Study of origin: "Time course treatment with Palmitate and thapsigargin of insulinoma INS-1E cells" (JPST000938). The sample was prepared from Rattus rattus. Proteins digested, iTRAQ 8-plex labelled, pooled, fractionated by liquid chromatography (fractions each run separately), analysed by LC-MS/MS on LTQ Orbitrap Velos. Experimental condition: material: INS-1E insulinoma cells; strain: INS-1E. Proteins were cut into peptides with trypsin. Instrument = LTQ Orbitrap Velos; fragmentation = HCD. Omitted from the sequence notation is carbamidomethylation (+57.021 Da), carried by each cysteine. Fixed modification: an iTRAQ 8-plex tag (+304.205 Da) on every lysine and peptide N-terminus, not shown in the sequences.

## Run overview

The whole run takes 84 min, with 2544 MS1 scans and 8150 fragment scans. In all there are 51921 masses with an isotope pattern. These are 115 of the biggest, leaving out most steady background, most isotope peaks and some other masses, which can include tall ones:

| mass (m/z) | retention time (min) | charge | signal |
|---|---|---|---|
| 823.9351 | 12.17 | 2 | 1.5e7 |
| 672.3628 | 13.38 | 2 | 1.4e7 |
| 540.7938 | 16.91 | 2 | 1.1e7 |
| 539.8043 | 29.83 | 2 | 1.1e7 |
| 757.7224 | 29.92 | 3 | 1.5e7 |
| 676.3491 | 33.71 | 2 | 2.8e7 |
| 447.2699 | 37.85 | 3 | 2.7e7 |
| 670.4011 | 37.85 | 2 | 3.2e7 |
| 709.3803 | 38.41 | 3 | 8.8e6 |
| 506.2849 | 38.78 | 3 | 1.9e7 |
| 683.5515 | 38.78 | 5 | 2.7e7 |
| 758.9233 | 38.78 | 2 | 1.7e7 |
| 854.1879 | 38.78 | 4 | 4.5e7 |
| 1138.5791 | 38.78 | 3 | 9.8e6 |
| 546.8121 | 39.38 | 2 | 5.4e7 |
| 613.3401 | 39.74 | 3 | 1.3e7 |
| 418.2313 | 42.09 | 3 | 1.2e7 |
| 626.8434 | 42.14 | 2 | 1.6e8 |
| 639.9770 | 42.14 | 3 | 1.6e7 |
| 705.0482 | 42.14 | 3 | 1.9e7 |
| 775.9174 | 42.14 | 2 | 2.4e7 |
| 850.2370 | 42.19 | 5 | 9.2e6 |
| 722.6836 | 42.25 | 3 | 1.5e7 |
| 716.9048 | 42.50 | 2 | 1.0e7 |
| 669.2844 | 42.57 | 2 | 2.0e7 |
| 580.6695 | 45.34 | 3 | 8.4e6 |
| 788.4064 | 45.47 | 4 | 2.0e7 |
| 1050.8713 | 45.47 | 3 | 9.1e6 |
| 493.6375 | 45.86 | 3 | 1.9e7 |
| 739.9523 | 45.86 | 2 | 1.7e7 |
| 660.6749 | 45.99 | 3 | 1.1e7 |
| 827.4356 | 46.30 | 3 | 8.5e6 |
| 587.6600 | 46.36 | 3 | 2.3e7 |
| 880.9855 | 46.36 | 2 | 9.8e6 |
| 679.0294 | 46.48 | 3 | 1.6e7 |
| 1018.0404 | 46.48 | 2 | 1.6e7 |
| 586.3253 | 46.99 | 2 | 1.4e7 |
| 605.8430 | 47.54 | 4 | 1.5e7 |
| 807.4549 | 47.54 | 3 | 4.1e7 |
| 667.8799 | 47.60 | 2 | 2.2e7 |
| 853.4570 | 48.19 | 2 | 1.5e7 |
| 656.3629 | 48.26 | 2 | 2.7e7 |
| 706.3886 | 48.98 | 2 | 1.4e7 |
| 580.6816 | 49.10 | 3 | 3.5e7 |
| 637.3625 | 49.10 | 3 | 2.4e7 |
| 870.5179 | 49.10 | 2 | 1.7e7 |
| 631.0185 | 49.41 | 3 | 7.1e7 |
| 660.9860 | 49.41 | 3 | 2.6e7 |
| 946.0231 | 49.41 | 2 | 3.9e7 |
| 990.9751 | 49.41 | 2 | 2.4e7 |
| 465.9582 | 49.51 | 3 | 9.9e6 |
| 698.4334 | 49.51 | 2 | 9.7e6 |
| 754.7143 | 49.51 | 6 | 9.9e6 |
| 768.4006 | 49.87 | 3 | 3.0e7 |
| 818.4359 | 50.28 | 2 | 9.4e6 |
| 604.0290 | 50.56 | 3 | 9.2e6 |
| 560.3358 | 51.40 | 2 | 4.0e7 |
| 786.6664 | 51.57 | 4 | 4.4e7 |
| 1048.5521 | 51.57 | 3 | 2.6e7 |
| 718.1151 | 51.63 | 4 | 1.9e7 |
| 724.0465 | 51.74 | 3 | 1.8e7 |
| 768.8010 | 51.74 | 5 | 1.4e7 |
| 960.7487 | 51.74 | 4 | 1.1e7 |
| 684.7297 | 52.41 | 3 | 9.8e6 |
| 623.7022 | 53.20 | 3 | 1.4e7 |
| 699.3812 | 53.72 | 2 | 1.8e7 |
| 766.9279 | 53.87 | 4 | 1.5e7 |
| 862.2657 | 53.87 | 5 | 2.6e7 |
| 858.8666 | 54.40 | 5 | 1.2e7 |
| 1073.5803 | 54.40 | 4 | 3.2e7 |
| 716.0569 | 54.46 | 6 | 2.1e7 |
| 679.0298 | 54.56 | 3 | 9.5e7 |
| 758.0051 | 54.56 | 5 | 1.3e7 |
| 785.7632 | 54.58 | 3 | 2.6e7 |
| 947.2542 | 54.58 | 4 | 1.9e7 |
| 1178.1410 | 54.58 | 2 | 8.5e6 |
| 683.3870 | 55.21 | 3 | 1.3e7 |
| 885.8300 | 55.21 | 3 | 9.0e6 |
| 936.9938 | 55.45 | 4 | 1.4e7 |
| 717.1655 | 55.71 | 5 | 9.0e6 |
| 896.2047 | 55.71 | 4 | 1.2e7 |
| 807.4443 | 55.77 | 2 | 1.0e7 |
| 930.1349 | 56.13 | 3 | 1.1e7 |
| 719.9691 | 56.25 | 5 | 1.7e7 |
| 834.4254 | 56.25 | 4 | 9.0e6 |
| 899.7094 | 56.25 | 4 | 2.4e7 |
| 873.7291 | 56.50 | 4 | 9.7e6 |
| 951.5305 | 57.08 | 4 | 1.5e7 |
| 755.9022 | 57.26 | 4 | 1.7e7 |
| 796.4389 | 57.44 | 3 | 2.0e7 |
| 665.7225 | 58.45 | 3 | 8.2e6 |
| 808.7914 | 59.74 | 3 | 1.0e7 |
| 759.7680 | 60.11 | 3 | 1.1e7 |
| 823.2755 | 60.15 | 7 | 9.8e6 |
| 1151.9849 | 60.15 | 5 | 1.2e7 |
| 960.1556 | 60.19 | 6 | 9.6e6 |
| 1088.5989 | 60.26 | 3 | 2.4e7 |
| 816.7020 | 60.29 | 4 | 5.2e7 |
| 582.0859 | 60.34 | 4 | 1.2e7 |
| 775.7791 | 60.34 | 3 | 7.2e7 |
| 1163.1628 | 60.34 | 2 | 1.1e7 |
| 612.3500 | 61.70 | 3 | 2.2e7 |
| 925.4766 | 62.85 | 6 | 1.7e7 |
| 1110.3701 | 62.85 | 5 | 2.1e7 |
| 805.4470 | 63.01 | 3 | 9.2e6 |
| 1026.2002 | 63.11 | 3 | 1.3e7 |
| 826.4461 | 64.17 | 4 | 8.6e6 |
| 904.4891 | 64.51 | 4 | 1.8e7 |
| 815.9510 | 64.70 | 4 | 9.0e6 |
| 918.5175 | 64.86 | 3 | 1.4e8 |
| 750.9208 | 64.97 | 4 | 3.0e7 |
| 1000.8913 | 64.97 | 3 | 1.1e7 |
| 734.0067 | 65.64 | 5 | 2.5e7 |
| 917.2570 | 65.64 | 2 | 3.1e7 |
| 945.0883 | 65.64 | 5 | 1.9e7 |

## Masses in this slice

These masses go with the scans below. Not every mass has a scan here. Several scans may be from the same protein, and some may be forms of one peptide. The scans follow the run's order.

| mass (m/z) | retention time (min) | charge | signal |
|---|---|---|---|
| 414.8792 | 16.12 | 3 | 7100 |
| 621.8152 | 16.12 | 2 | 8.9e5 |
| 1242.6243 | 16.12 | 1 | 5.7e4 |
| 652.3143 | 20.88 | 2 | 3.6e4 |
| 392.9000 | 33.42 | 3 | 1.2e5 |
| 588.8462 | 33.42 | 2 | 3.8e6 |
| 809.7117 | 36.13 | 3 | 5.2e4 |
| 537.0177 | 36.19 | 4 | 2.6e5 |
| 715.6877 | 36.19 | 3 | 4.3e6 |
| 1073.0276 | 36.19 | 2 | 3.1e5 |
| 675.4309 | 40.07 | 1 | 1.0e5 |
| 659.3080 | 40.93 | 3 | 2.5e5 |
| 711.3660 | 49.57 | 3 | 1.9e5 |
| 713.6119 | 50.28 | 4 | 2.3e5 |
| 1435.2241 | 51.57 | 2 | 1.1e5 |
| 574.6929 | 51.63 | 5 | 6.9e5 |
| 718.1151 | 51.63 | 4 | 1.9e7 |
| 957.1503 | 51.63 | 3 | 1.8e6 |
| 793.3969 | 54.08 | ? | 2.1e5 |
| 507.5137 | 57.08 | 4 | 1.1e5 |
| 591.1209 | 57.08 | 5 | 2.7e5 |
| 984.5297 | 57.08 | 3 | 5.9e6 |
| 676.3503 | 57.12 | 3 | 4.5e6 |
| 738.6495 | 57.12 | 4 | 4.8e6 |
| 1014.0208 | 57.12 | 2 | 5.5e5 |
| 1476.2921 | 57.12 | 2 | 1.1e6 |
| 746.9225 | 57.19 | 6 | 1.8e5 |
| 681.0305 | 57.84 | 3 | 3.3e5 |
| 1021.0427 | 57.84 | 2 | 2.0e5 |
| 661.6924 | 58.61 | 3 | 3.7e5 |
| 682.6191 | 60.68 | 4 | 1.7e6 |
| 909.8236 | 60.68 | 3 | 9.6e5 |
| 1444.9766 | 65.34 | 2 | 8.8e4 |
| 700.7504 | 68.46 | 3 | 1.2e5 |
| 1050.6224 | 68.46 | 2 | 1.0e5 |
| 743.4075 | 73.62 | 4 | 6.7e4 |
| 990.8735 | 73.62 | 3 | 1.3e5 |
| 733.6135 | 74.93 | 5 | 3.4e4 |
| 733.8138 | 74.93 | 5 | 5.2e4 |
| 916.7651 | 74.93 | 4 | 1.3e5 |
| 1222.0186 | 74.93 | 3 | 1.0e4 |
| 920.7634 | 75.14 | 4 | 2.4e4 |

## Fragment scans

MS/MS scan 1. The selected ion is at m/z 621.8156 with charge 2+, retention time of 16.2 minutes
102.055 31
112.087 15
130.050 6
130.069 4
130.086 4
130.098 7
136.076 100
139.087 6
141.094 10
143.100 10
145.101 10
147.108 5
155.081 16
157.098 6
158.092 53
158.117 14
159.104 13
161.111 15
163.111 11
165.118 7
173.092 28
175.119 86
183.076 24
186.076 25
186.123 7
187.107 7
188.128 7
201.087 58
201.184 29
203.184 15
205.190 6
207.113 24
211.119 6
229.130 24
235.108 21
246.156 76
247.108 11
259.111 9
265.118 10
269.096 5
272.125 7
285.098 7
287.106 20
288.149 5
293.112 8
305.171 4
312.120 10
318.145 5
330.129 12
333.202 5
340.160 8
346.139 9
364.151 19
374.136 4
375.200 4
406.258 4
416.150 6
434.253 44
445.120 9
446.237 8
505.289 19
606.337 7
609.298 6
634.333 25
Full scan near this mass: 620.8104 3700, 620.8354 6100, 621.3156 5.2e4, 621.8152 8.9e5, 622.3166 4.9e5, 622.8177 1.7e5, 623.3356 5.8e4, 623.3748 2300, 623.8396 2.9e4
Shortlist: {"EAEYAEAR": "99%"}
Protein: SUZ RNA-binding domain-containing (Szrd1, Q5XIA2, Rattus norvegicus)
Marked peaks: immonium E 102.06 | immonium R-NH3 112.09 | immonium Y 136.08 | y1-NH3 158.09 | int(AE-CO) 173.09 | y1 175.12 | int(AE-H2O) 183.08 | int(AE) 201.09 | int(YA-CO) 207.11 | y2-NH3 229.13 | int(YA) 235.11 | y2 246.16 | int(EY-CO) 265.12 | int(AEA) 272.13 | int(EY) 293.11 | int(AEY-H2O) 346.14 | int(AEY) 364.15 | y3 375.20 | a1 406.26 | b1 434.25 | y4 446.24 | b2 505.29 | a3 606.34 | y5 609.30 | b3 634.33

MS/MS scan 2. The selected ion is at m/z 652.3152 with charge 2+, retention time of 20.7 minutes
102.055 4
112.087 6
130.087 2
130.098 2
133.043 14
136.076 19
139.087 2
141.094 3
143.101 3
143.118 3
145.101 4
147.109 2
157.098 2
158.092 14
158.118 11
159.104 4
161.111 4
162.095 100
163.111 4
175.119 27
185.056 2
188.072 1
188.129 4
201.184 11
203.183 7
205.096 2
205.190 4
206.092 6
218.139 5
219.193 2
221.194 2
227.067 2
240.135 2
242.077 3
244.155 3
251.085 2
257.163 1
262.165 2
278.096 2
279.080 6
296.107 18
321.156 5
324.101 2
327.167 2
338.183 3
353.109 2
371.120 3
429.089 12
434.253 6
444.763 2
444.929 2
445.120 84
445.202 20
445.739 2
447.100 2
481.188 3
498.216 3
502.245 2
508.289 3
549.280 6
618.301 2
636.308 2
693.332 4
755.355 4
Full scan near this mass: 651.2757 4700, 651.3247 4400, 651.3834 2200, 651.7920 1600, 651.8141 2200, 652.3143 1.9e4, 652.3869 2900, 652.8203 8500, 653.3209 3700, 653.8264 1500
Shortlist: {"EDSGICYR": "99%"}
Protein: ATP-dependent RNA helicase DHX33 (Dhx33, A6HGB4, Rattus norvegicus)
Marked peaks: immonium E 102.06 | immonium R-NH3 112.09 | immonium C(cam) 133.04 | immonium Y 136.08 | y1-NH3 158.09 | y1 175.12 | y2-NH3 321.16 | y2 338.18 | b1 434.25 | y3-NH3 481.19 | y3 498.22 | b2 549.28 | b3-H2O 618.30 | b3 636.31 | b4 693.33 | y6 755.36

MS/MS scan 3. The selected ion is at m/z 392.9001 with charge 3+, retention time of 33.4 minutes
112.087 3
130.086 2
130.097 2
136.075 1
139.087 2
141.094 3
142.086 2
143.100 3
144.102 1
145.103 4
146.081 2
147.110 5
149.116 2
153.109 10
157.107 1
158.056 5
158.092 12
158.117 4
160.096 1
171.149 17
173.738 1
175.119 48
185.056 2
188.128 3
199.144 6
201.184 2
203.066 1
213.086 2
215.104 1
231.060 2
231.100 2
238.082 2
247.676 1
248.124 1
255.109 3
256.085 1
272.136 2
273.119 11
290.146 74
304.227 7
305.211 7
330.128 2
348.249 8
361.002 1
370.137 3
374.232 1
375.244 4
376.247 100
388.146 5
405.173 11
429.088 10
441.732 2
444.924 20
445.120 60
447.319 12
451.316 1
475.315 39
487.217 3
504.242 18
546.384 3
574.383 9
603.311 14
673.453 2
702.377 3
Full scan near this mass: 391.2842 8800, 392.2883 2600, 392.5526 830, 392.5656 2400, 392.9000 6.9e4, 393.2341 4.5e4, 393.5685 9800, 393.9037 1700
Shortlist: {"AVVVVDDR": "99%"}
Protein: Paraspeckle component 1 (Pspc1, Q4KLH4, Rattus norvegicus)
Marked peaks: immonium R-NH3 112.09 | y1-H2O 157.11 | y1-NH3 158.09 | int(VV-CO) 171.15 | y1 175.12 | int(VV) 199.14 | int(DD-CO) 203.07 | int(VD) 215.10 | int(DD) 231.06 | y2-H2O 272.14 | y2-NH3 273.12 | y2 290.15 | tag ion 305.21 | int(VDD) 330.13 | a1 348.25 | b1 376.25 | y3-NH3 388.15 | y3 405.17 | a2 447.32 | b2 475.32 | y4-NH3 487.22 | y4 504.24 | a3 546.38 | b3 574.38 | y5 603.31 | b4 673.45 | y6 702.38

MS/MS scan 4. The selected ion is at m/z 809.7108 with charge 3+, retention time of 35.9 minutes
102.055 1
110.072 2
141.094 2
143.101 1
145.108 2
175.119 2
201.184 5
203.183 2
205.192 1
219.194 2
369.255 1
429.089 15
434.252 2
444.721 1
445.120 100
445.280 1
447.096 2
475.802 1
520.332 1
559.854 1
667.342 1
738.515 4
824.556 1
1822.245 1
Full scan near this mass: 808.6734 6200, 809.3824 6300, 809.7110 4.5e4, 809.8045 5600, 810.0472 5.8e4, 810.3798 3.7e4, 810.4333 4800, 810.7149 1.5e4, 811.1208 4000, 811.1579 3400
Shortlist: not identified

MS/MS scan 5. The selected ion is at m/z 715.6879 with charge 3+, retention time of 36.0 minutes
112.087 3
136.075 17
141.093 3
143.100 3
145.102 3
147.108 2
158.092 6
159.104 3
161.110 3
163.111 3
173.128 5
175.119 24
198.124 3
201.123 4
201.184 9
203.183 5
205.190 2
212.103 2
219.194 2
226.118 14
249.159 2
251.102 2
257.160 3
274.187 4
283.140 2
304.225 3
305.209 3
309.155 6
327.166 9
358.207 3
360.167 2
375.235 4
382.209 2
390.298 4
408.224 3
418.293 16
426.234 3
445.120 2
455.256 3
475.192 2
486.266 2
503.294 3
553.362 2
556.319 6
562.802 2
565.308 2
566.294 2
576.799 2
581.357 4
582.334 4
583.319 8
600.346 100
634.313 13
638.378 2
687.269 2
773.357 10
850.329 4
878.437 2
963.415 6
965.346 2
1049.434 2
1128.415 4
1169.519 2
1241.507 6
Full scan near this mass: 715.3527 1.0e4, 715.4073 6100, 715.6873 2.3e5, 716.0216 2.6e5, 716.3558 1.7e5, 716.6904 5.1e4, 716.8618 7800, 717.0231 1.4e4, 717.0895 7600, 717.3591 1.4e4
Shortlist: {"LYGRDNEDYDPQTVR": "99%"}
Protein: ubiquitinyl hydrolase 1 (Usp9x, A0A0G2K2C7, Rattus norvegicus)
Marked peaks: immonium R-NH3 112.09 | immonium Y 136.08 | y1-NH3 158.09 | int(TV-CO) 173.13 | y1 175.12 | int(PQ-CO) 198.12 | int(TV) 201.12 | int(PQ) 226.12 | y2-NH3 257.16 | y2 274.19 | tag ion 305.21 | int(PQT-H2O) 309.16 | int(PQT) 327.17 | y3-NH3 358.21 | y3 375.24 | a1 390.30 | b1 418.29 | int(PQTV) 426.23 | b5++ 455.26 | y4-NH3 486.27 | y4 503.29 | a2 553.36 | b7++ 576.80 | b2 581.36 | y5-H2O 582.33 | y5-NH3 583.32 | y5 600.35 | b8++ 634.31 | b3 638.38 | b10++ 773.36 | y7 878.44

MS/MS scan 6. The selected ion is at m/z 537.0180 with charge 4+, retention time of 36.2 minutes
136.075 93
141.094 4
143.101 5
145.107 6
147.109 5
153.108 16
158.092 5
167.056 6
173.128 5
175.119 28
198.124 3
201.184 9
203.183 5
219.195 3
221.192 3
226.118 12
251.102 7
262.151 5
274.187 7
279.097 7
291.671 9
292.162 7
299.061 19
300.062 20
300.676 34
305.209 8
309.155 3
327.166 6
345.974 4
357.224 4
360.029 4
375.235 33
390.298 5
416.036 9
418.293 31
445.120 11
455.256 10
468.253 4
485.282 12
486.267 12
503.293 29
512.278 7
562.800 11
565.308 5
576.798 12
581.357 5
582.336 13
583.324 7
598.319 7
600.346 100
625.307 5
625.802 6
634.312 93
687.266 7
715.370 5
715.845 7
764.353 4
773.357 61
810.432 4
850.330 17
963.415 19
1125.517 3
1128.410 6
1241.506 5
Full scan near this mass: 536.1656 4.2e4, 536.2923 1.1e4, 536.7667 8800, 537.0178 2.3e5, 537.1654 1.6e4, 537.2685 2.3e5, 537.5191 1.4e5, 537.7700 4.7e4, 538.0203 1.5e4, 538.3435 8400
Same neutral mass as scan 5, at another charge and at about the same time. Shared peaks include scan 5's b7++, b8++, b10++, y1, y2, y3, y4 and y5.
Shortlist: {"LYGRDNEDYDPQTVR": "99%"}
Protein: ubiquitinyl hydrolase 1 (Usp9x, A0A0G2K2C7, Rattus norvegicus)
Marked peaks: immonium Y 136.08 | y1-NH3 158.09 | y1 175.12 | int(PQ-CO) 198.12 | int(PQ) 226.12 | int(DY-CO) 251.10 | y2 274.19 | int(DY) 279.10 | y5-H2O++ 291.67 | y5-NH3++ 292.16 | y5++ 300.68 | tag ion 305.21 | int(PQT-H2O) 309.16 | int(PQT) 327.17 | y3-H2O 357.22 | y3 375.24 | a1 390.30 | b1 418.29 | b5++ 455.26 | y4-H2O 485.28 | y4-NH3 486.27 | y4 503.29 | b6++ 512.28 | b7++ 576.80 | b2 581.36 | y5-H2O 582.34 | y5-NH3 583.32 | y5 600.35 | b8-H2O++ 625.31 | b8-NH3++ 625.80 | b8++ 634.31 | y6 715.37 | b9++ 715.85 | b10-H2O++ 764.35 | b10++ 773.36

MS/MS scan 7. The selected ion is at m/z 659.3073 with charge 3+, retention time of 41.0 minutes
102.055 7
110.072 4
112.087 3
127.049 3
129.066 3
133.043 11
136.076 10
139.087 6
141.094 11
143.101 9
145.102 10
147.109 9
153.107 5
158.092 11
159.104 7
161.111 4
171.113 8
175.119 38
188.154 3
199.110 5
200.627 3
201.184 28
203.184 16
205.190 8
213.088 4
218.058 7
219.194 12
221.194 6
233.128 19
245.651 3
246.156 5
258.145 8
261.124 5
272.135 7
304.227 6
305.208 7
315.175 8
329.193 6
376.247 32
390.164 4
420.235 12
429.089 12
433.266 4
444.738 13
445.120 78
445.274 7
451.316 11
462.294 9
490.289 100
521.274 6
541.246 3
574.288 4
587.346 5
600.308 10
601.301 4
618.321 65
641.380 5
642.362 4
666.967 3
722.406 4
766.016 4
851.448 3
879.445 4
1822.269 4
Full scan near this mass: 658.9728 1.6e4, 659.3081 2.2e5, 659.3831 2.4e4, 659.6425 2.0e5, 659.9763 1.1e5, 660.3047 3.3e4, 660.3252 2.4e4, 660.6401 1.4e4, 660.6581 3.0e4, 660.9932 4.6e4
Shortlist: {"ANPYECGFDPTSSAR": "99%"}
Protein: NADH-ubiquinone oxidoreductase chain 3 (Mt-nd3, P05506, Rattus norvegicus)
Marked peaks: immonium E 102.06 | immonium R-NH3 112.09 | immonium C(cam) 133.04 | immonium Y 136.08 | y1-NH3 158.09 | int(PT-CO) 171.11 | y1 175.12 | int(PT) 199.11 | int(DP) 213.09 | int(CG) 218.06 | int(PY-CO) 233.13 | y2 246.16 | int(PY) 261.12 | tag ion 305.21 | y3-H2O 315.18 | b1 376.25 | int(PYE) 390.16 | y4 420.24 | a2 462.29 | b2 490.29 | y5 521.27 | b3 587.35 | y6-H2O 600.31 | y6-NH3 601.30 | y6 618.32 | a5 851.45 | b5 879.45

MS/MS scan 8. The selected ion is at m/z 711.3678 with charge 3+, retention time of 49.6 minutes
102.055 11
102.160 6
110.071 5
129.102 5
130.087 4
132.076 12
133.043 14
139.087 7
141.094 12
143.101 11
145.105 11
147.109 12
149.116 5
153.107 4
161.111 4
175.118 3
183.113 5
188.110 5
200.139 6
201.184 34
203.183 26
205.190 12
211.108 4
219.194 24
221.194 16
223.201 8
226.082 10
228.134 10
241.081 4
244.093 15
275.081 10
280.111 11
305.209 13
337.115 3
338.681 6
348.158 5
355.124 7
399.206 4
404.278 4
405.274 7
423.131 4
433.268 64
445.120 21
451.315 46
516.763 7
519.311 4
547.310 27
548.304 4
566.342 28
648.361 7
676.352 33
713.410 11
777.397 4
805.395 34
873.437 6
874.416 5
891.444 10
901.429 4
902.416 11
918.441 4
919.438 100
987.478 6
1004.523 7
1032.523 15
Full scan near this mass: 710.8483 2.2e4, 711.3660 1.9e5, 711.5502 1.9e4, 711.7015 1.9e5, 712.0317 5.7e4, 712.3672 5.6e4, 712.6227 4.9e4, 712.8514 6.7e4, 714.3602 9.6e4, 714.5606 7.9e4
Shortlist: {"QNEENILNCFDK": "99%"}
Protein: Pre-mRNA-processing factor 39 (Prpf39, D4A5S9, Rattus norvegicus)
Marked peaks: immonium E 102.06 | immonium C(cam) 133.04 | int(NI-CO) 200.14 | int(NE-H2O) 226.08 | int(NI) 228.13 | int(NE) 244.09 | int(NC) 275.08 | tag ion 305.21 | a1 405.27 | int(CFD) 423.13 | b1 433.27 | y1 451.32 | a2 519.31 | b2 547.31 | b2 isotope 548.30 | y2 566.34 | a3 648.36 | b3 676.35 | y3 713.41 | a4 777.40 | b4 805.40 | y4 873.44 | a5 891.44 | b5-H2O 901.43 | b5-NH3 902.42 | b5 919.44 | y5 987.48 | a6 1004.52 | b6 1032.52

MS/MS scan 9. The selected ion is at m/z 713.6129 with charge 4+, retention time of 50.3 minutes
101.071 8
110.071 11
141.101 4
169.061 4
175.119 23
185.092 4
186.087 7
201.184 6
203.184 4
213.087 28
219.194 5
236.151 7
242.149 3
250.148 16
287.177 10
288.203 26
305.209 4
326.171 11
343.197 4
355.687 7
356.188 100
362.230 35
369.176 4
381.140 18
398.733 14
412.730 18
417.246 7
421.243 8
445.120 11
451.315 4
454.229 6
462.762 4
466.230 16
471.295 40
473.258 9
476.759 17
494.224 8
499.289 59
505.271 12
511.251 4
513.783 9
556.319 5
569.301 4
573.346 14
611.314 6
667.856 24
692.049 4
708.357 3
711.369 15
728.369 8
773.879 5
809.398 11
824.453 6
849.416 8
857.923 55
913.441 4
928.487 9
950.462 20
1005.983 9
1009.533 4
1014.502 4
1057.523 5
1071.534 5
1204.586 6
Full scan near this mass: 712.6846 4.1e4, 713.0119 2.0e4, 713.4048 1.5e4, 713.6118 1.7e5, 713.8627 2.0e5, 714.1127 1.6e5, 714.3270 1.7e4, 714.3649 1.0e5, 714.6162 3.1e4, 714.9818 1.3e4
Shortlist: {"GHPDLQGQPAD[-18.0106]DIFESIGDRELR": "45%", "GHPDLQGQPADD[-18.0106]IFESIGDRELR": "45%"}
Protein: Protein ERGIC-53 (Lman1, Q62902, Rattus norvegicus)
Marked peaks, taking the likeliest candidate: immonium Q 101.07 | immonium H 110.07 | int(AD[-18.0106]) 169.06 | y1 175.12 | int(PD-CO) 185.09 | int(QG) 186.09 | int(PD) 213.09 | int(LQ) 242.15 | b2++ 250.15 | y4++ 287.18 | y2 288.20 | tag ion 305.21 | int(PDL) 326.17 | b4++ 356.19 | b1 362.23 | int(PAD[-18.0106]D) 381.14 | b5++ 412.73 | y3 417.25 | int(PDLQ) 454.23 | a2 471.30 | y8++ 473.26 | b6++ 476.76 | int(PAD[-18.0106]DI) 494.22 | b2 499.29 | b7++ 505.27 | int(PDLQG) 511.25 | y4-NH3 556.32 | b8++ 569.30 | y4 573.35 | y10++ 611.31 | y11++ 667.86 | b4 711.37 | y6-NH3 728.37 | y13++ 773.88 | y14++ 809.40 | b5 824.45 | y15-NH3++ 849.42 | y15++ 857.92 | y16-NH3++ 913.44 | y8-NH3 928.49 | y17++ 950.46 | y18-NH3++ 1005.98 | b7 1009.53 | y18++ 1014.50 | y9-NH3 1057.52 | y10-NH3 1204.59

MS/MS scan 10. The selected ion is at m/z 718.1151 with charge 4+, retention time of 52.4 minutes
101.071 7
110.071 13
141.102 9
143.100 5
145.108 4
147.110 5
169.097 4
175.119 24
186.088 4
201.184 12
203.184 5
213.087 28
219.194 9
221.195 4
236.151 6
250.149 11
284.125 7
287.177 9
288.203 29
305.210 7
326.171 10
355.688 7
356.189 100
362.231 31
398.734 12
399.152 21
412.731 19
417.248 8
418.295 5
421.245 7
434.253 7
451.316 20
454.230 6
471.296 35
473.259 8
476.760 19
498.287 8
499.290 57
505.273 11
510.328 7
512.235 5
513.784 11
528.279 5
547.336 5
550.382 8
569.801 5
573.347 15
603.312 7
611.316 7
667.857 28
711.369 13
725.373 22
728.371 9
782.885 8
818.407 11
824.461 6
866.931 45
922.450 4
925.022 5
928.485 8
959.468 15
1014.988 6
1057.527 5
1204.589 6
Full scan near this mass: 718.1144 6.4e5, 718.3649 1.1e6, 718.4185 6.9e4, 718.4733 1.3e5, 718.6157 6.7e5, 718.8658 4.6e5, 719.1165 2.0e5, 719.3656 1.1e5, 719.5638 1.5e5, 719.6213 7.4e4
Shortlist: {"GHPDLQGQPADDIFESIGDRELR": "99%"}
Protein: Protein ERGIC-53 (Lman1, Q62902, Rattus norvegicus)
Marked peaks: immonium Q 101.07 | immonium H 110.07 | int(PA-CO) 141.10 | int(PA) 169.10 | y1 175.12 | int(QG) 186.09 | int(PD) 213.09 | b2++ 250.15 | int(PAD) 284.13 | y4++ 287.18 | y2 288.20 | tag ion 305.21 | int(PDL) 326.17 | b4++ 356.19 | b1 362.23 | int(PADD) 399.15 | b5++ 412.73 | y3 417.25 | int(PDLQ) 454.23 | a2 471.30 | y8++ 473.26 | b6++ 476.76 | b2 499.29 | b7++ 505.27 | int(PADDI) 512.24 | y4 573.35 | y10++ 611.32 | y11++ 667.86 | b4 711.37 | y12++ 725.37 | y6-NH3 728.37 | y13++ 782.89 | y14++ 818.41 | b5 824.46 | y15++ 866.93 | y16-NH3++ 922.45 | y8-NH3 928.49 | y17++ 959.47 | y18-NH3++ 1014.99 | y9-NH3 1057.53 | y10-NH3 1204.59

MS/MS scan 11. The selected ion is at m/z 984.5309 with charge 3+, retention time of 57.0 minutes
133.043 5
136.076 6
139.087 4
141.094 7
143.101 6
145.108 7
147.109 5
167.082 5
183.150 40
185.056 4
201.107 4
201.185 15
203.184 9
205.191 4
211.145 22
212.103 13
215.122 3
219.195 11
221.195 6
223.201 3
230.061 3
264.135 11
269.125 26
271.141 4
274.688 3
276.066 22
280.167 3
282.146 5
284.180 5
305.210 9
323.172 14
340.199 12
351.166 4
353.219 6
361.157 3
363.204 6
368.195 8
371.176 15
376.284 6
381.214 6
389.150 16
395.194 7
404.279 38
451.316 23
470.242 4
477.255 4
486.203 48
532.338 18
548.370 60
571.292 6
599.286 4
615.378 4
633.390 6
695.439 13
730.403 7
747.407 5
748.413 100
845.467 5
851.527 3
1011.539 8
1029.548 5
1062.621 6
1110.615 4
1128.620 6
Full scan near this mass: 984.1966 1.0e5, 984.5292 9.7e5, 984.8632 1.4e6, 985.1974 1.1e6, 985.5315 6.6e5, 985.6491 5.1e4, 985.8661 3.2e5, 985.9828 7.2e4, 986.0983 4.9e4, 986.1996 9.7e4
Shortlist: {"VQTDPPSVPICDLYPNGVFPK": "99%"}
Protein: Methionine aminopeptidase 2 (Metap2, P38062, Rattus norvegicus)
Marked peaks: immonium C(cam) 133.04 | immonium Y 136.08 | int(PI-CO) 183.15 | int(PI) 211.15 | int(PN) 212.10 | int(PPS-H2O) 264.14 | int(PNG) 269.13 | int(NGV) 271.14 | y2++ 274.69 | int(CD) 276.07 | int(PPS) 282.15 | tag ion 305.21 | int(PNGV) 368.20 | int(PIC) 371.18 | a1 376.28 | int(PPSV) 381.21 | int(ICD) 389.15 | b1 404.28 | y1 451.32 | int(VPIC) 470.24 | int(PICD) 486.20 | b2 532.34 | y2 548.37 | int(PICDL) 599.29 | b3-H2O 615.38 | b3 633.39 | y3 695.44 | b4-H2O 730.40 | b4 748.41 | b5 845.47 | y5 851.53 | b7-H2O 1011.54 | b7 1029.55 | y7 1062.62 | b8-H2O 1110.62 | b8 1128.62

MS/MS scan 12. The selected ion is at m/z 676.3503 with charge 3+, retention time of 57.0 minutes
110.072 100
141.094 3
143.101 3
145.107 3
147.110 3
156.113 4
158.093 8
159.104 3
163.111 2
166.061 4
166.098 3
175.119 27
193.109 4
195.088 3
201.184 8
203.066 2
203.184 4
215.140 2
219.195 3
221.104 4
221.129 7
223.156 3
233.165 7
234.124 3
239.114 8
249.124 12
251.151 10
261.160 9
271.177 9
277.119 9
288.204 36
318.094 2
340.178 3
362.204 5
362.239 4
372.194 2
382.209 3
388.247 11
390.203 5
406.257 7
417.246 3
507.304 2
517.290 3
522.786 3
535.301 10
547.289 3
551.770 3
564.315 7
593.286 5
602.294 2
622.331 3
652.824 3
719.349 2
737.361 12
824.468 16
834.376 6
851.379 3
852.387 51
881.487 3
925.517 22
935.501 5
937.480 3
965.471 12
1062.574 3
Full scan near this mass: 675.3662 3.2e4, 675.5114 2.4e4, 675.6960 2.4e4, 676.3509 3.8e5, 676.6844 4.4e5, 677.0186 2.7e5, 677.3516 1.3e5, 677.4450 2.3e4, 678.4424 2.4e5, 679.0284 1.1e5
Shortlist: {"TESDDLHTFLFEIR": "99%"}
Protein: Nucleoporin 214 (Nup214, D4ACK1, Rattus norvegicus)
Marked peaks: immonium H 110.07 | y1-NH3 158.09 | y1 175.12 | int(SD) 203.07 | int(HT-H2O) 221.10 | int(TF-CO) 221.13 | int(LH-CO) 223.16 | int(FL-CO) 233.17 | int(HT) 239.11 | int(TF) 249.12 | int(LH) 251.15 | int(FL) 261.16 | y2-NH3 271.18 | int(FE) 277.12 | y2 288.20 | int(SDD) 318.09 | int(TFL) 362.20 | int(LFE-H2O) 372.19 | int(LFE) 390.20 | b1 406.26 | y3 417.25 | a2 507.30 | b2-H2O 517.29 | y8-H2O++ 522.79 | b2 535.30 | y4-NH3 547.29 | b7++ 551.77 | y4 564.32 | b8-H2O++ 593.29 | b8++ 602.29 | b3 622.33 | b4-H2O 719.35 | b4 737.36 | y6 824.47 | b5-H2O 834.38 | b5 852.39 | y7 925.52 | a6 937.48 | b6 965.47 | y8 1062.57

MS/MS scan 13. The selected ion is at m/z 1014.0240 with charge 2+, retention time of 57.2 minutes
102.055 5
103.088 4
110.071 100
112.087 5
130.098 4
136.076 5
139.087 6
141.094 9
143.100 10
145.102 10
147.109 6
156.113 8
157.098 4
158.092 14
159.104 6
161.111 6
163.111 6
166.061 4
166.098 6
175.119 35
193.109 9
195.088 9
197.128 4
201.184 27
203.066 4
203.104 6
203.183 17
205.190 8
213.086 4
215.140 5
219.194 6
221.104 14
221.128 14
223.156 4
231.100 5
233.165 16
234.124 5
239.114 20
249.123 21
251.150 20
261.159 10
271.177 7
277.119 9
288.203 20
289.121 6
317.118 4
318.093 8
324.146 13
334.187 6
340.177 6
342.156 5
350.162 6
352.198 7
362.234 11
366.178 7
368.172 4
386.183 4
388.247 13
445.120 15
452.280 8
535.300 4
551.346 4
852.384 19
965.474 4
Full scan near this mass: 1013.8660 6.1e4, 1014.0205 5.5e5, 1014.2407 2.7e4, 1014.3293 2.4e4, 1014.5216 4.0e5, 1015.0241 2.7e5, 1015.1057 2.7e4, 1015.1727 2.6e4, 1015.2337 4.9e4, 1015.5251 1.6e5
Same neutral mass as scan 12, in a different charge state and at about the same time. Recurring here: scan 12's b2, b5, b6, y1 and y2.
Shortlist: {"TESDDLHTFLFEIR": "90%"}
Protein: Nucleoporin 214 (Nup214, D4ACK1, Rattus norvegicus)
Marked peaks: immonium E 102.06 | immonium H 110.07 | immonium R-NH3 112.09 | y1-NH3 158.09 | y1 175.12 | y2-NH3 271.18 | y2 288.20 | int(SDD) 318.09 | int(LHT-H2O) 334.19 | int(LHT) 352.20 | int(DLH) 366.18 | int(HTF-H2O) 368.17 | int(HTF) 386.18 | b2 535.30 | b5 852.38 | b6 965.47

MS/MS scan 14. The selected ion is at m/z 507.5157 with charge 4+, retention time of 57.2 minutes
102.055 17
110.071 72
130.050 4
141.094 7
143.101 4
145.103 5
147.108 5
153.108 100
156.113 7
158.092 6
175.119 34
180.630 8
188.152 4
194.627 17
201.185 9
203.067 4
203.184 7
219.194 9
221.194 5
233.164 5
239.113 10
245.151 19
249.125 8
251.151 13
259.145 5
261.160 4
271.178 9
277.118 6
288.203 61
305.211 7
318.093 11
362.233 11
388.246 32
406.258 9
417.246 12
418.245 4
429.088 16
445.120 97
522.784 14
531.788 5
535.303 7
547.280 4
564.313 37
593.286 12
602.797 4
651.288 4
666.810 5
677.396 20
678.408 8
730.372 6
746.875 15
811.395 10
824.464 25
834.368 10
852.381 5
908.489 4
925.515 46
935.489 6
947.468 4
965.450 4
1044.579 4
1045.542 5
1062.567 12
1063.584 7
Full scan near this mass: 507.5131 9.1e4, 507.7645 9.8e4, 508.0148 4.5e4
The same neutral mass as scan 13, at another charge and at about the same time. Shared peaks include that scan's b2, b5, y1 and y2.
Shortlist: {"TESDDLHTFLFEIR": "99%"}
Protein: Nucleoporin 214 (Nup214, D4ACK1, Rattus norvegicus)
Marked peaks: immonium E 102.06 | immonium H 110.07 | y1-NH3 158.09 | y1 175.12 | int(SD) 203.07 | int(FL-CO) 233.16 | int(HT) 239.11 | int(TF) 249.13 | int(LH) 251.15 | int(FL) 261.16 | y2-NH3 271.18 | int(FE) 277.12 | y2 288.20 | tag ion 305.21 | int(SDD) 318.09 | b1 406.26 | y3 417.25 | y3 isotope 418.25 | y8-H2O++ 522.78 | y8++ 531.79 | b2 535.30 | y4-NH3 547.28 | y4 564.31 | b8-H2O++ 593.29 | y5 677.40 | y5 isotope 678.41 | y12++ 746.88 | y13++ 811.40 | y6 824.46 | b5-H2O 834.37 | b5 852.38 | y7-NH3 908.49 | y7 925.52 | b6-H2O 947.47 | y8-NH3 1045.54 | y8 1062.57 | y8 isotope 1063.58

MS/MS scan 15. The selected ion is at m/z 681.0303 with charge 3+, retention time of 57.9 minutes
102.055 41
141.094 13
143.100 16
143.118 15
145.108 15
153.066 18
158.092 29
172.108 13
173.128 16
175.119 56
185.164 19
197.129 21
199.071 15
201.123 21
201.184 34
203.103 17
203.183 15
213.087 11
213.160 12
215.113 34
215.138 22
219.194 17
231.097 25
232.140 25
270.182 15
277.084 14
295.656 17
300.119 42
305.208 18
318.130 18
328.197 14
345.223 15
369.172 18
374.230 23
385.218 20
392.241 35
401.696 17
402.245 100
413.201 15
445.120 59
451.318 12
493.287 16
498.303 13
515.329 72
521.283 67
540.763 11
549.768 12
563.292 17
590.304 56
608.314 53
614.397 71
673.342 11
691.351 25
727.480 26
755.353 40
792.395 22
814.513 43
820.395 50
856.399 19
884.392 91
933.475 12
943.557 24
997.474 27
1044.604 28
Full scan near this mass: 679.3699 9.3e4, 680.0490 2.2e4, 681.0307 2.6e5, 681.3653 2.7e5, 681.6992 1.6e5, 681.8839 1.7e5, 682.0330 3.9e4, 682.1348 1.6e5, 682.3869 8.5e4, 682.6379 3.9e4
Shortlist: {"SESM[+15.9949]EITESLVLGLGR": "99%"}
Protein: FRY like transcription coactivator (Fryl, D3ZQY4, Rattus norvegicus)
Marked peaks: immonium E 102.06 | y1-NH3 158.09 | int(SL-CO) 173.13 | y1 175.12 | int(LV-CO) 185.16 | int(IT-H2O) 197.13 | int(SL) 201.12 | int(TE-CO) 203.10 | int(TE-H2O) 213.09 | int(LV) 213.16 | y2-NH3 215.11 | int(IT) 215.14 | int(TE) 231.10 | y2 232.14 | int(VLG) 270.18 | int(M[+15.9949]E) 277.08 | int(TES-H2O) 300.12 | tag ion 305.21 | int(TES) 318.13 | y3-NH3 328.20 | y3 345.22 | y4-NH3 385.22 | b1 392.24 | y4 402.25 | a2 493.29 | y5-NH3 498.30 | y5 515.33 | b2 521.28 | b3-H2O 590.30 | b3 608.31 | y6 614.40 | b4-CH4SO 691.35 | y7 727.48 | b4 755.35 | y8 814.51 | b5-CH4SO 820.40 | a5 856.40 | b5 884.39 | b6-CH4SO 933.48 | y9 943.56 | b6 997.47 | y10 1044.60

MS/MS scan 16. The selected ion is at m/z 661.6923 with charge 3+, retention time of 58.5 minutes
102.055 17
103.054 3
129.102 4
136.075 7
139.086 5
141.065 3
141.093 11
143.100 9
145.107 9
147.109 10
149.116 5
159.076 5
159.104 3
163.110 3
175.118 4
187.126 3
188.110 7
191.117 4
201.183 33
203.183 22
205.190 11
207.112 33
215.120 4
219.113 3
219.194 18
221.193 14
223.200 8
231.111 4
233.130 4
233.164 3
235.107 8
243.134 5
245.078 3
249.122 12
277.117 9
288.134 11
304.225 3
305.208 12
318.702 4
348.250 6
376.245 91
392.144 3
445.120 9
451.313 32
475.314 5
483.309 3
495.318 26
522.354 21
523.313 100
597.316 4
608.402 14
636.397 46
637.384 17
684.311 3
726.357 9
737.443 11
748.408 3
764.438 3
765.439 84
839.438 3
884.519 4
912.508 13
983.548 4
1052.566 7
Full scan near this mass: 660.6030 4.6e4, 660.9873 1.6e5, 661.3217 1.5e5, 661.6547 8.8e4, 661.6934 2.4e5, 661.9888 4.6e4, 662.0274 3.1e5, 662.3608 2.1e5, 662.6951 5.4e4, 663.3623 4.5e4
Shortlist: {"AFIEFASFEDAK": "99%"}
Protein: Nucleolin (Ncl, P13383, Rattus norvegicus)
Marked peaks: immonium E 102.06 | int(AS-H2O) 141.07 | int(AS) 159.08 | int(FA-CO) 191.12 | int(SF-CO) 207.11 | int(FA) 219.11 | int(SF) 235.11 | int(IE) 243.13 | int(ED) 245.08 | int(EF-CO) 249.12 | int(EF) 277.12 | tag ion 305.21 | a1 348.25 | b1 376.25 | int(FED) 392.14 | y1 451.31 | a2 495.32 | y2 522.35 | b2 523.31 | a3 608.40 | b3 636.40 | y3 637.38 | a4 737.44 | y4-H2O 748.41 | b4 765.44 | a5 884.52 | b5 912.51 | b6 983.55 | b7-H2O 1052.57

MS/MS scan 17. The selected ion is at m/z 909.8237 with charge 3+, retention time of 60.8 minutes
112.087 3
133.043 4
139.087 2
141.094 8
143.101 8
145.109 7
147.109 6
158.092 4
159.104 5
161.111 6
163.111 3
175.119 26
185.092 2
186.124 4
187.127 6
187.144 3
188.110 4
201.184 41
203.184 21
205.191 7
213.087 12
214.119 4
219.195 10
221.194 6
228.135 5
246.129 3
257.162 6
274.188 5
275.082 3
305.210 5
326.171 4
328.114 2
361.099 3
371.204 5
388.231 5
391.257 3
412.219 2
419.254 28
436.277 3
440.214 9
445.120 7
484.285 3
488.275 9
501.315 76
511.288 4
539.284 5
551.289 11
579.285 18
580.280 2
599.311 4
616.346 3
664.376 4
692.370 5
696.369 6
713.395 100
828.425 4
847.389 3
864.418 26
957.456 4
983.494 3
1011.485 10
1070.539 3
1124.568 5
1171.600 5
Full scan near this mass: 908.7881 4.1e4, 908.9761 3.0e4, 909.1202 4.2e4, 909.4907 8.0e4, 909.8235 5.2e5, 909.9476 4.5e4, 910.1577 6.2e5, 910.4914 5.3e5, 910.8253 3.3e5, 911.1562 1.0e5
Shortlist: {"NCIGDFLKTLEDPDLNVR": "99%"}
Protein: Cullin-associated NEDD8-dissociated protein 1 (Cand1, P97536, Rattus norvegicus)
Marked peaks: immonium R-NH3 112.09 | immonium C(cam) 133.04 | y1-NH3 158.09 | y1 175.12 | int(DP-CO) 185.09 | int(NV-CO) 186.12 | int(DP) 213.09 | int(NV) 214.12 | int(LN) 228.14 | y2-NH3 257.16 | y2 274.19 | tag ion 305.21 | int(PDL) 326.17 | int(DPD) 328.11 | y3-NH3 371.20 | y3 388.23 | a1 391.26 | b1 419.25 | int(PDLN) 440.21 | y4-NH3 484.29 | y4 501.32 | int(PDLNV) 539.28 | a2 551.29 | b2 579.29 | b2 isotope 580.28 | y5-NH3 599.31 | y5 616.35 | a3 664.38 | b3 692.37 | y6-NH3 696.37 | y6 713.40 | y7 828.43 | b5-NH3 847.39 | b5 864.42 | y8 957.46 | a6 983.49 | b6 1011.49 | y9 1070.54 | b7 1124.57 | y10 1171.60

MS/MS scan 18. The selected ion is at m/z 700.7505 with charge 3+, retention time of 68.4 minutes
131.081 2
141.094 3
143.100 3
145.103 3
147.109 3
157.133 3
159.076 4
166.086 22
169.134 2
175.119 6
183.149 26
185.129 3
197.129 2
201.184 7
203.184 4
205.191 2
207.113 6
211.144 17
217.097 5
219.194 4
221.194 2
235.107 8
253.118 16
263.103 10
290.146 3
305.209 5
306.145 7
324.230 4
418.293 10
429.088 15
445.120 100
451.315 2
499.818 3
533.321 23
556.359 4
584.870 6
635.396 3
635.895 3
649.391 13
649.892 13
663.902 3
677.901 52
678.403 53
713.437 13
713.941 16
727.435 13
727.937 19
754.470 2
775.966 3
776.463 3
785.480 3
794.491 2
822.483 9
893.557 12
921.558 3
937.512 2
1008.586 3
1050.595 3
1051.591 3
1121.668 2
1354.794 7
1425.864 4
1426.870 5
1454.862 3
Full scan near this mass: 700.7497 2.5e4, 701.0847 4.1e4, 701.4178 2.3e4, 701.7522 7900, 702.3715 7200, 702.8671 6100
Shortlist: {"IDLRPVLGEGVPILASF": "99%"}
Protein: Cullin-associated NEDD8-dissociated protein 1 (Cand1, P97536, Rattus norvegicus)
Marked peaks: y1 166.09 | y2-H2O 235.11 | y2 253.12 | tag ion 305.21 | y3-H2O 306.15 | int(PIL) 324.23 | b1 418.29 | b6++ 499.82 | b2 533.32 | b7++ 556.36 | b8++ 584.87 | b9++ 649.39 | b9++ isotope 649.89 | b10++ 677.90 | b10++ isotope 678.40 | b11++ 727.44 | b11++ isotope 727.94 | b12++ 775.97 | b12++ isotope 776.46 | b4-NH3 785.48 | b10 1354.79

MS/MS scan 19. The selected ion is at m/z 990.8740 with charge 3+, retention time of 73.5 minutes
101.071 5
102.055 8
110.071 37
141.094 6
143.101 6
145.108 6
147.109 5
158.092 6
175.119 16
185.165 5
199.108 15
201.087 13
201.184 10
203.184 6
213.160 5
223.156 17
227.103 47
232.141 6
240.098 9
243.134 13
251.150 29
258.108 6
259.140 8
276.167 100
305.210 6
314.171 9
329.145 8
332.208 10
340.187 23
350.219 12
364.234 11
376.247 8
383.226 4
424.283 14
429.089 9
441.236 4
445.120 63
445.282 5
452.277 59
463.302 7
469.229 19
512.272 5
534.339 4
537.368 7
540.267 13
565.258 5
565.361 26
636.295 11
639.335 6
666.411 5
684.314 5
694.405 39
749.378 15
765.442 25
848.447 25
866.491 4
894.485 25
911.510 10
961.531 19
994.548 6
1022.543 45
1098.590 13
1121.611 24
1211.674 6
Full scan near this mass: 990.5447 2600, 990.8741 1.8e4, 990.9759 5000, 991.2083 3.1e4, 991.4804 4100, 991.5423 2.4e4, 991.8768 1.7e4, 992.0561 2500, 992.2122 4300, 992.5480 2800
Shortlist: {"FIEAEQVPELEAVLHLVIASSDTR": "99%"}
Protein: Ecm29 proteasome adaptor and scaffold (Ecpas, A0A8I6A123, Rattus norvegicus)
Marked peaks: immonium Q 101.07 | immonium E 102.06 | immonium H 110.07 | y1-NH3 158.09 | y1 175.12 | int(VL-CO) 185.17 | int(PE-CO) 199.11 | int(EA) 201.09 | int(VL) 213.16 | int(LH-CO) 223.16 | int(PE) 227.10 | int(EQ-H2O) 240.10 | int(IE) 243.13 | int(LH) 251.15 | int(EQ) 258.11 | y2-NH3 259.14 | y2 276.17 | tag ion 305.21 | int(IEA) 314.17 | int(AEQ) 329.15 | int(PEL) 340.19 | int(VLH) 350.22 | int(LHL) 364.23 | a1 424.28 | b1 452.28 | int(VLHL) 463.30 | int(PELE) 469.23 | a2 537.37 | int(PELEA) 540.27 | y5 565.26 | b2 565.36 | y6 636.30 | int(PELEAV) 639.34 | a3 666.41 | b3 694.41 | y7 749.38 | b4 765.44 | y8 848.45 | a5 866.49 | b5 894.49 | y9 961.53 | a6 994.55 | b6 1022.54 | y10 1098.59 | b7 1121.61 | y11 1211.67

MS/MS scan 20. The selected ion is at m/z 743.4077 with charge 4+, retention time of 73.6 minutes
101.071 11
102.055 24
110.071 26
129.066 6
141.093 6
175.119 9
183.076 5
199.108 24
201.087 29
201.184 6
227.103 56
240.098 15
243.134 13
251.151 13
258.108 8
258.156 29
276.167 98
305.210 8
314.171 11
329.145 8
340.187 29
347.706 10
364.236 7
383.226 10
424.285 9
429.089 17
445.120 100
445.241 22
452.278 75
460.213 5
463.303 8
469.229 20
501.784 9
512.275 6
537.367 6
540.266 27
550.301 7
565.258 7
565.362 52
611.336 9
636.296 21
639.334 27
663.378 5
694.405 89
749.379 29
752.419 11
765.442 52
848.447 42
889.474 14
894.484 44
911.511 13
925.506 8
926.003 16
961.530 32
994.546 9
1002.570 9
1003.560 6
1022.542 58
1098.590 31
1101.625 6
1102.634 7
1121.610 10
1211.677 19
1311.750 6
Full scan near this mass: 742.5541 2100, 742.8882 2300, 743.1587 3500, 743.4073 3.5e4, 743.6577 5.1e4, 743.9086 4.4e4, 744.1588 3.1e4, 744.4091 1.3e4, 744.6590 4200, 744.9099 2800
The same neutral mass as scan 19, in a different charge state and at about the same time. Shared peaks include scan 19's y2, y5, y6, y7, y8, y9, y10 and y11.
Shortlist: {"FIEAEQVPELEAVLHLVIASSDTR": "99%"}
Protein: Ecm29 proteasome adaptor and scaffold (Ecpas, A0A8I6A123, Rattus norvegicus)
Marked peaks: immonium Q 101.07 | immonium E 102.06 | immonium H 110.07 | y1 175.12 | int(EA-H2O) 183.08 | int(PE-CO) 199.11 | int(EA) 201.09 | int(PE) 227.10 | int(EQ-H2O) 240.10 | int(IE) 243.13 | int(LH) 251.15 | int(EQ) 258.11 | y2-H2O 258.16 | y2 276.17 | tag ion 305.21 | int(IEA) 314.17 | int(AEQ) 329.15 | int(PEL) 340.19 | int(LHL) 364.24 | a1 424.29 | b1 452.28 | y4-H2O 460.21 | int(VLHL) 463.30 | int(PELE) 469.23 | a2 537.37 | int(PELEA) 540.27 | y5 565.26 | b2 565.36 | y6 636.30 | int(PELEAV) 639.33 | b3 694.41 | y7 749.38 | b4 765.44 | y8 848.45 | b5 894.48 | y17++ 925.51 | y17++ isotope 926.00 | y9 961.53 | a6 994.55 | b6 1022.54 | y10 1098.59 | b7 1121.61 | y11 1211.68

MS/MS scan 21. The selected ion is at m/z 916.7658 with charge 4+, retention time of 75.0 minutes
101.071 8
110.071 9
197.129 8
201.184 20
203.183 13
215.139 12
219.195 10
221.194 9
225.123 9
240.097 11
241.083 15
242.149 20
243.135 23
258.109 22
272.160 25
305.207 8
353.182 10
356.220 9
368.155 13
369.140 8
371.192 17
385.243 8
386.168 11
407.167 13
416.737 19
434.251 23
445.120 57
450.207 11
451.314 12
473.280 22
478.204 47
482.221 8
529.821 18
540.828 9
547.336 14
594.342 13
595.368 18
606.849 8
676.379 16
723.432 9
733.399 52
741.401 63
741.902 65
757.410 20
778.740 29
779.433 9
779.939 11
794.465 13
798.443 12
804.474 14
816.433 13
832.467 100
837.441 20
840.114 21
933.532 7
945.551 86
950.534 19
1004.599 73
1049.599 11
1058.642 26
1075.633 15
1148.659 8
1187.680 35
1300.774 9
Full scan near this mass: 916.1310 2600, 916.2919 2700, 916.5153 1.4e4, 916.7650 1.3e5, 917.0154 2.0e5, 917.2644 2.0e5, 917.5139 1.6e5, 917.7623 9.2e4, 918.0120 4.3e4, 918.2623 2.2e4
Shortlist: {"ELEGVILELQEQLTGLIPGDHAPLAQGSK": "99%"}
Protein: RUN domain-containing protein 3A (Rundc3a, A6HJI8, Rattus norvegicus)
Marked peaks: immonium Q 101.07 | immonium H 110.07 | int(LT-H2O) 197.13 | int(LT) 215.14 | int(LE-H2O) 225.12 | int(QE-H2O) 240.10 | int(LQ) 242.15 | int(LE) 243.14 | int(QE) 258.11 | int(LTG) 272.16 | tag ion 305.21 | int(ELQ-H2O) 353.18 | int(ILE) 356.22 | int(QEQ-H2O) 368.16 | int(ELQ) 371.19 | int(LTGL) 385.24 | int(QEQ) 386.17 | int(PGDH) 407.17 | b1 434.25 | y1 451.31 | int(PGDHA) 478.20 | b2 547.34 | y3 595.37 | y9++ 606.85 | b3 676.38 | y4 723.43 | b4 733.40 | y12++ 741.40 | y12++ isotope 741.90 | y5 794.47 | a5 804.47 | b5 832.47 | b6 945.55 | y7 1004.60 | b7 1058.64 | y8 1075.63 | b8 1187.68 | b9 1300.77

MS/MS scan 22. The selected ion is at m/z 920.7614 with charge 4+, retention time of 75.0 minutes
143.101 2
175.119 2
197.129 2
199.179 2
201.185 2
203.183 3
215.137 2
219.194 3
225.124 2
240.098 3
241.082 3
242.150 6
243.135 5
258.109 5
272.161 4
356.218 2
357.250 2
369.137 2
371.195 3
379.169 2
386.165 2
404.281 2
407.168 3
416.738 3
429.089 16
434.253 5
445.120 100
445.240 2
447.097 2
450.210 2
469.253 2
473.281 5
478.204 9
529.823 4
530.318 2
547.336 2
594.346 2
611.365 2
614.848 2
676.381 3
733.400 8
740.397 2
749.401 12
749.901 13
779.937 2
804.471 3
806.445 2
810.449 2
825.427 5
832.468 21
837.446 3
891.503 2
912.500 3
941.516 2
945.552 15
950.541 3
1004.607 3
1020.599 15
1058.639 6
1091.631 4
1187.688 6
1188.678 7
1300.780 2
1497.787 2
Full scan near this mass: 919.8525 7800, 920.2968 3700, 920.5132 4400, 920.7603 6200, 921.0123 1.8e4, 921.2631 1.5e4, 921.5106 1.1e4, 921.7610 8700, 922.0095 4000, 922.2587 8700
Shortlist: unassigned

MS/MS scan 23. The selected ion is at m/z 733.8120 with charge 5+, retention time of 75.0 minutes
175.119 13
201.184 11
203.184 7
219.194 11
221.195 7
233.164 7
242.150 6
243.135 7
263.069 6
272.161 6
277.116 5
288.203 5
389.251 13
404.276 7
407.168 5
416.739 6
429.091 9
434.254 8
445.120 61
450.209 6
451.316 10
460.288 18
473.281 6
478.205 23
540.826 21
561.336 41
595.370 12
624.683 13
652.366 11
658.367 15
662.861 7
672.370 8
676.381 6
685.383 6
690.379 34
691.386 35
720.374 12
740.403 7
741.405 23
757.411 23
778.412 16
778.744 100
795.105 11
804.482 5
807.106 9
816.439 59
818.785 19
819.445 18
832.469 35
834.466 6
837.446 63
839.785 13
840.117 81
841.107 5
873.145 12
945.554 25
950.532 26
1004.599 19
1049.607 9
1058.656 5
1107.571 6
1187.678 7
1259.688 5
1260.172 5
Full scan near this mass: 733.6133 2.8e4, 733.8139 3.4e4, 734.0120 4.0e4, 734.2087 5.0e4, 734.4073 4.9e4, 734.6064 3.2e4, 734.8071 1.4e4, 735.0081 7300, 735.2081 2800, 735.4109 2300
Shortlist: {"ELEGVILELQEQLTGLIPGDHAPLAQGSK via the M+1 peak": "85%", "something unlisted": "15%"}
Protein: RUN domain-containing protein 3A (Rundc3a, A6HJI8, Rattus norvegicus)
Marked peaks: b1 434.25 | y1 451.32 | y3 595.37 | b3-H2O 658.37 | b3 676.38 | y12++ 741.41 | a5 804.48 | b5 832.47 | b6 945.55 | y7 1004.60 | b8 1187.68

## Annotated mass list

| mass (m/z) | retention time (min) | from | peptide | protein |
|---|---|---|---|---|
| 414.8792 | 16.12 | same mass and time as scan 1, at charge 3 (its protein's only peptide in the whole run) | EAEYAEAR | Szrd1 (rests on one peptide) |
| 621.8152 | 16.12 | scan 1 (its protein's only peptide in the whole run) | EAEYAEAR | Szrd1 (rests on one peptide) |
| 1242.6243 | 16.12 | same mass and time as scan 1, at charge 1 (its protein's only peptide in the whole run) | EAEYAEAR | Szrd1 (rests on one peptide) |
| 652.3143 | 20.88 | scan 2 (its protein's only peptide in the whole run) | EDSGICYR | Dhx33 (rests on one peptide) |
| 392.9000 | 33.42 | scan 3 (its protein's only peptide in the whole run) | AVVVVDDR | Pspc1 (rests on one peptide) |
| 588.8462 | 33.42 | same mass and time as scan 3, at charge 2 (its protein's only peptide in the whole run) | AVVVVDDR | Pspc1 (rests on one peptide) |
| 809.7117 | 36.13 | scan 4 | unknown | - |
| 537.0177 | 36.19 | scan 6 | LYGRDNEDYDPQTVR | Usp9x |
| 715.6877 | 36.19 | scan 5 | LYGRDNEDYDPQTVR | Usp9x |
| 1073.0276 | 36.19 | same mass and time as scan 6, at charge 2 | LYGRDNEDYDPQTVR | Usp9x |
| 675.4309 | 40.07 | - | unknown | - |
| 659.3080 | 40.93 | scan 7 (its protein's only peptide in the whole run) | ANPYECGFDPTSSAR | Mt-nd3 (rests on one peptide) |
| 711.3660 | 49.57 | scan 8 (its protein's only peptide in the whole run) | QNEENILNCFDK | Prpf39 (rests on one peptide) |
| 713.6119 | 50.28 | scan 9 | GHPDLQGQPAD[-18.0106]DIFESIGDRELR (site uncertain) | Lman1 |
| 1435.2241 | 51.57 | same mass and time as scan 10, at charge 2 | GHPDLQGQPADDIFESIGDRELR | Lman1 |
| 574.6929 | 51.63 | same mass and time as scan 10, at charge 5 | GHPDLQGQPADDIFESIGDRELR | Lman1 |
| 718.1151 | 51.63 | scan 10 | GHPDLQGQPADDIFESIGDRELR | Lman1 |
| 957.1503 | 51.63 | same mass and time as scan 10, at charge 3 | GHPDLQGQPADDIFESIGDRELR | Lman1 |
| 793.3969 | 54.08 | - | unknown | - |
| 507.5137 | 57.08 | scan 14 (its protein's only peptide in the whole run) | TESDDLHTFLFEIR | Nup214 (rests on one peptide) |
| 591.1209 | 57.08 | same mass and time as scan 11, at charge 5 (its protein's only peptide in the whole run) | VQTDPPSVPICDLYPNGVFPK | Metap2 (rests on one peptide) |
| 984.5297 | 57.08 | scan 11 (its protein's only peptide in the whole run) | VQTDPPSVPICDLYPNGVFPK | Metap2 (rests on one peptide) |
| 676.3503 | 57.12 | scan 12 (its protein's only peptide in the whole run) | TESDDLHTFLFEIR | Nup214 (rests on one peptide) |
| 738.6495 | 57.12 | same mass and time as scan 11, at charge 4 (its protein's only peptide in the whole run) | VQTDPPSVPICDLYPNGVFPK | Metap2 (rests on one peptide) |
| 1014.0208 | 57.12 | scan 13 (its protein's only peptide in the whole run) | TESDDLHTFLFEIR | Nup214 (rests on one peptide) |
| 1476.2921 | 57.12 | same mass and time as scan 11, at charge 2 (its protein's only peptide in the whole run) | VQTDPPSVPICDLYPNGVFPK | Metap2 (rests on one peptide) |
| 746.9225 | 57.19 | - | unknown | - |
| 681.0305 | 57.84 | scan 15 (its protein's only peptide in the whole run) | SESM[+15.9949]EITESLVLGLGR | Fryl (rests on one peptide) |
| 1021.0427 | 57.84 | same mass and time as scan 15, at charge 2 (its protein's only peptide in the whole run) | SESM[+15.9949]EITESLVLGLGR | Fryl (rests on one peptide) |
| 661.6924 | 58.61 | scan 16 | AFIEFASFEDAK | Ncl |
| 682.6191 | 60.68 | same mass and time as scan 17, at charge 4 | NCIGDFLKTLEDPDLNVR | Cand1 |
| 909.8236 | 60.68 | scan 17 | NCIGDFLKTLEDPDLNVR | Cand1 |
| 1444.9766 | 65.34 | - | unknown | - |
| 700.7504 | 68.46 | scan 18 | IDLRPVLGEGVPILASF | Cand1 |
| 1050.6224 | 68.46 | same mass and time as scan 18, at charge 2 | IDLRPVLGEGVPILASF | Cand1 |
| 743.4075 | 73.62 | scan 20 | FIEAEQVPELEAVLHLVIASSDTR | Ecpas |
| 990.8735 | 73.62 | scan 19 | FIEAEQVPELEAVLHLVIASSDTR | Ecpas |
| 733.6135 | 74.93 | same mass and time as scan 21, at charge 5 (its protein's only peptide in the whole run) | ELEGVILELQEQLTGLIPGDHAPLAQGSK | Rundc3a (rests on one peptide) |
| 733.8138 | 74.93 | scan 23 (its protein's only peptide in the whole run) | ELEGVILELQEQLTGLIPGDHAPLAQGSK via the M+1 peak | Rundc3a (rests on one peptide) |
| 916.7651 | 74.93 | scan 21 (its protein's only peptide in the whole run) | ELEGVILELQEQLTGLIPGDHAPLAQGSK | Rundc3a (rests on one peptide) |
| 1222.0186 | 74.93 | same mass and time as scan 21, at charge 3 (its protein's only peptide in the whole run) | ELEGVILELQEQLTGLIPGDHAPLAQGSK | Rundc3a (rests on one peptide) |
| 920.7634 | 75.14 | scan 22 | unknown | - |

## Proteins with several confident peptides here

- Scans 17 and 18: 2 peptides of Cullin-associated NEDD8-dissociated protein 1 (Cand1, P97536, Rattus norvegicus). These scans cover residues 642-658 and 1006-1023 of its 1230 residues.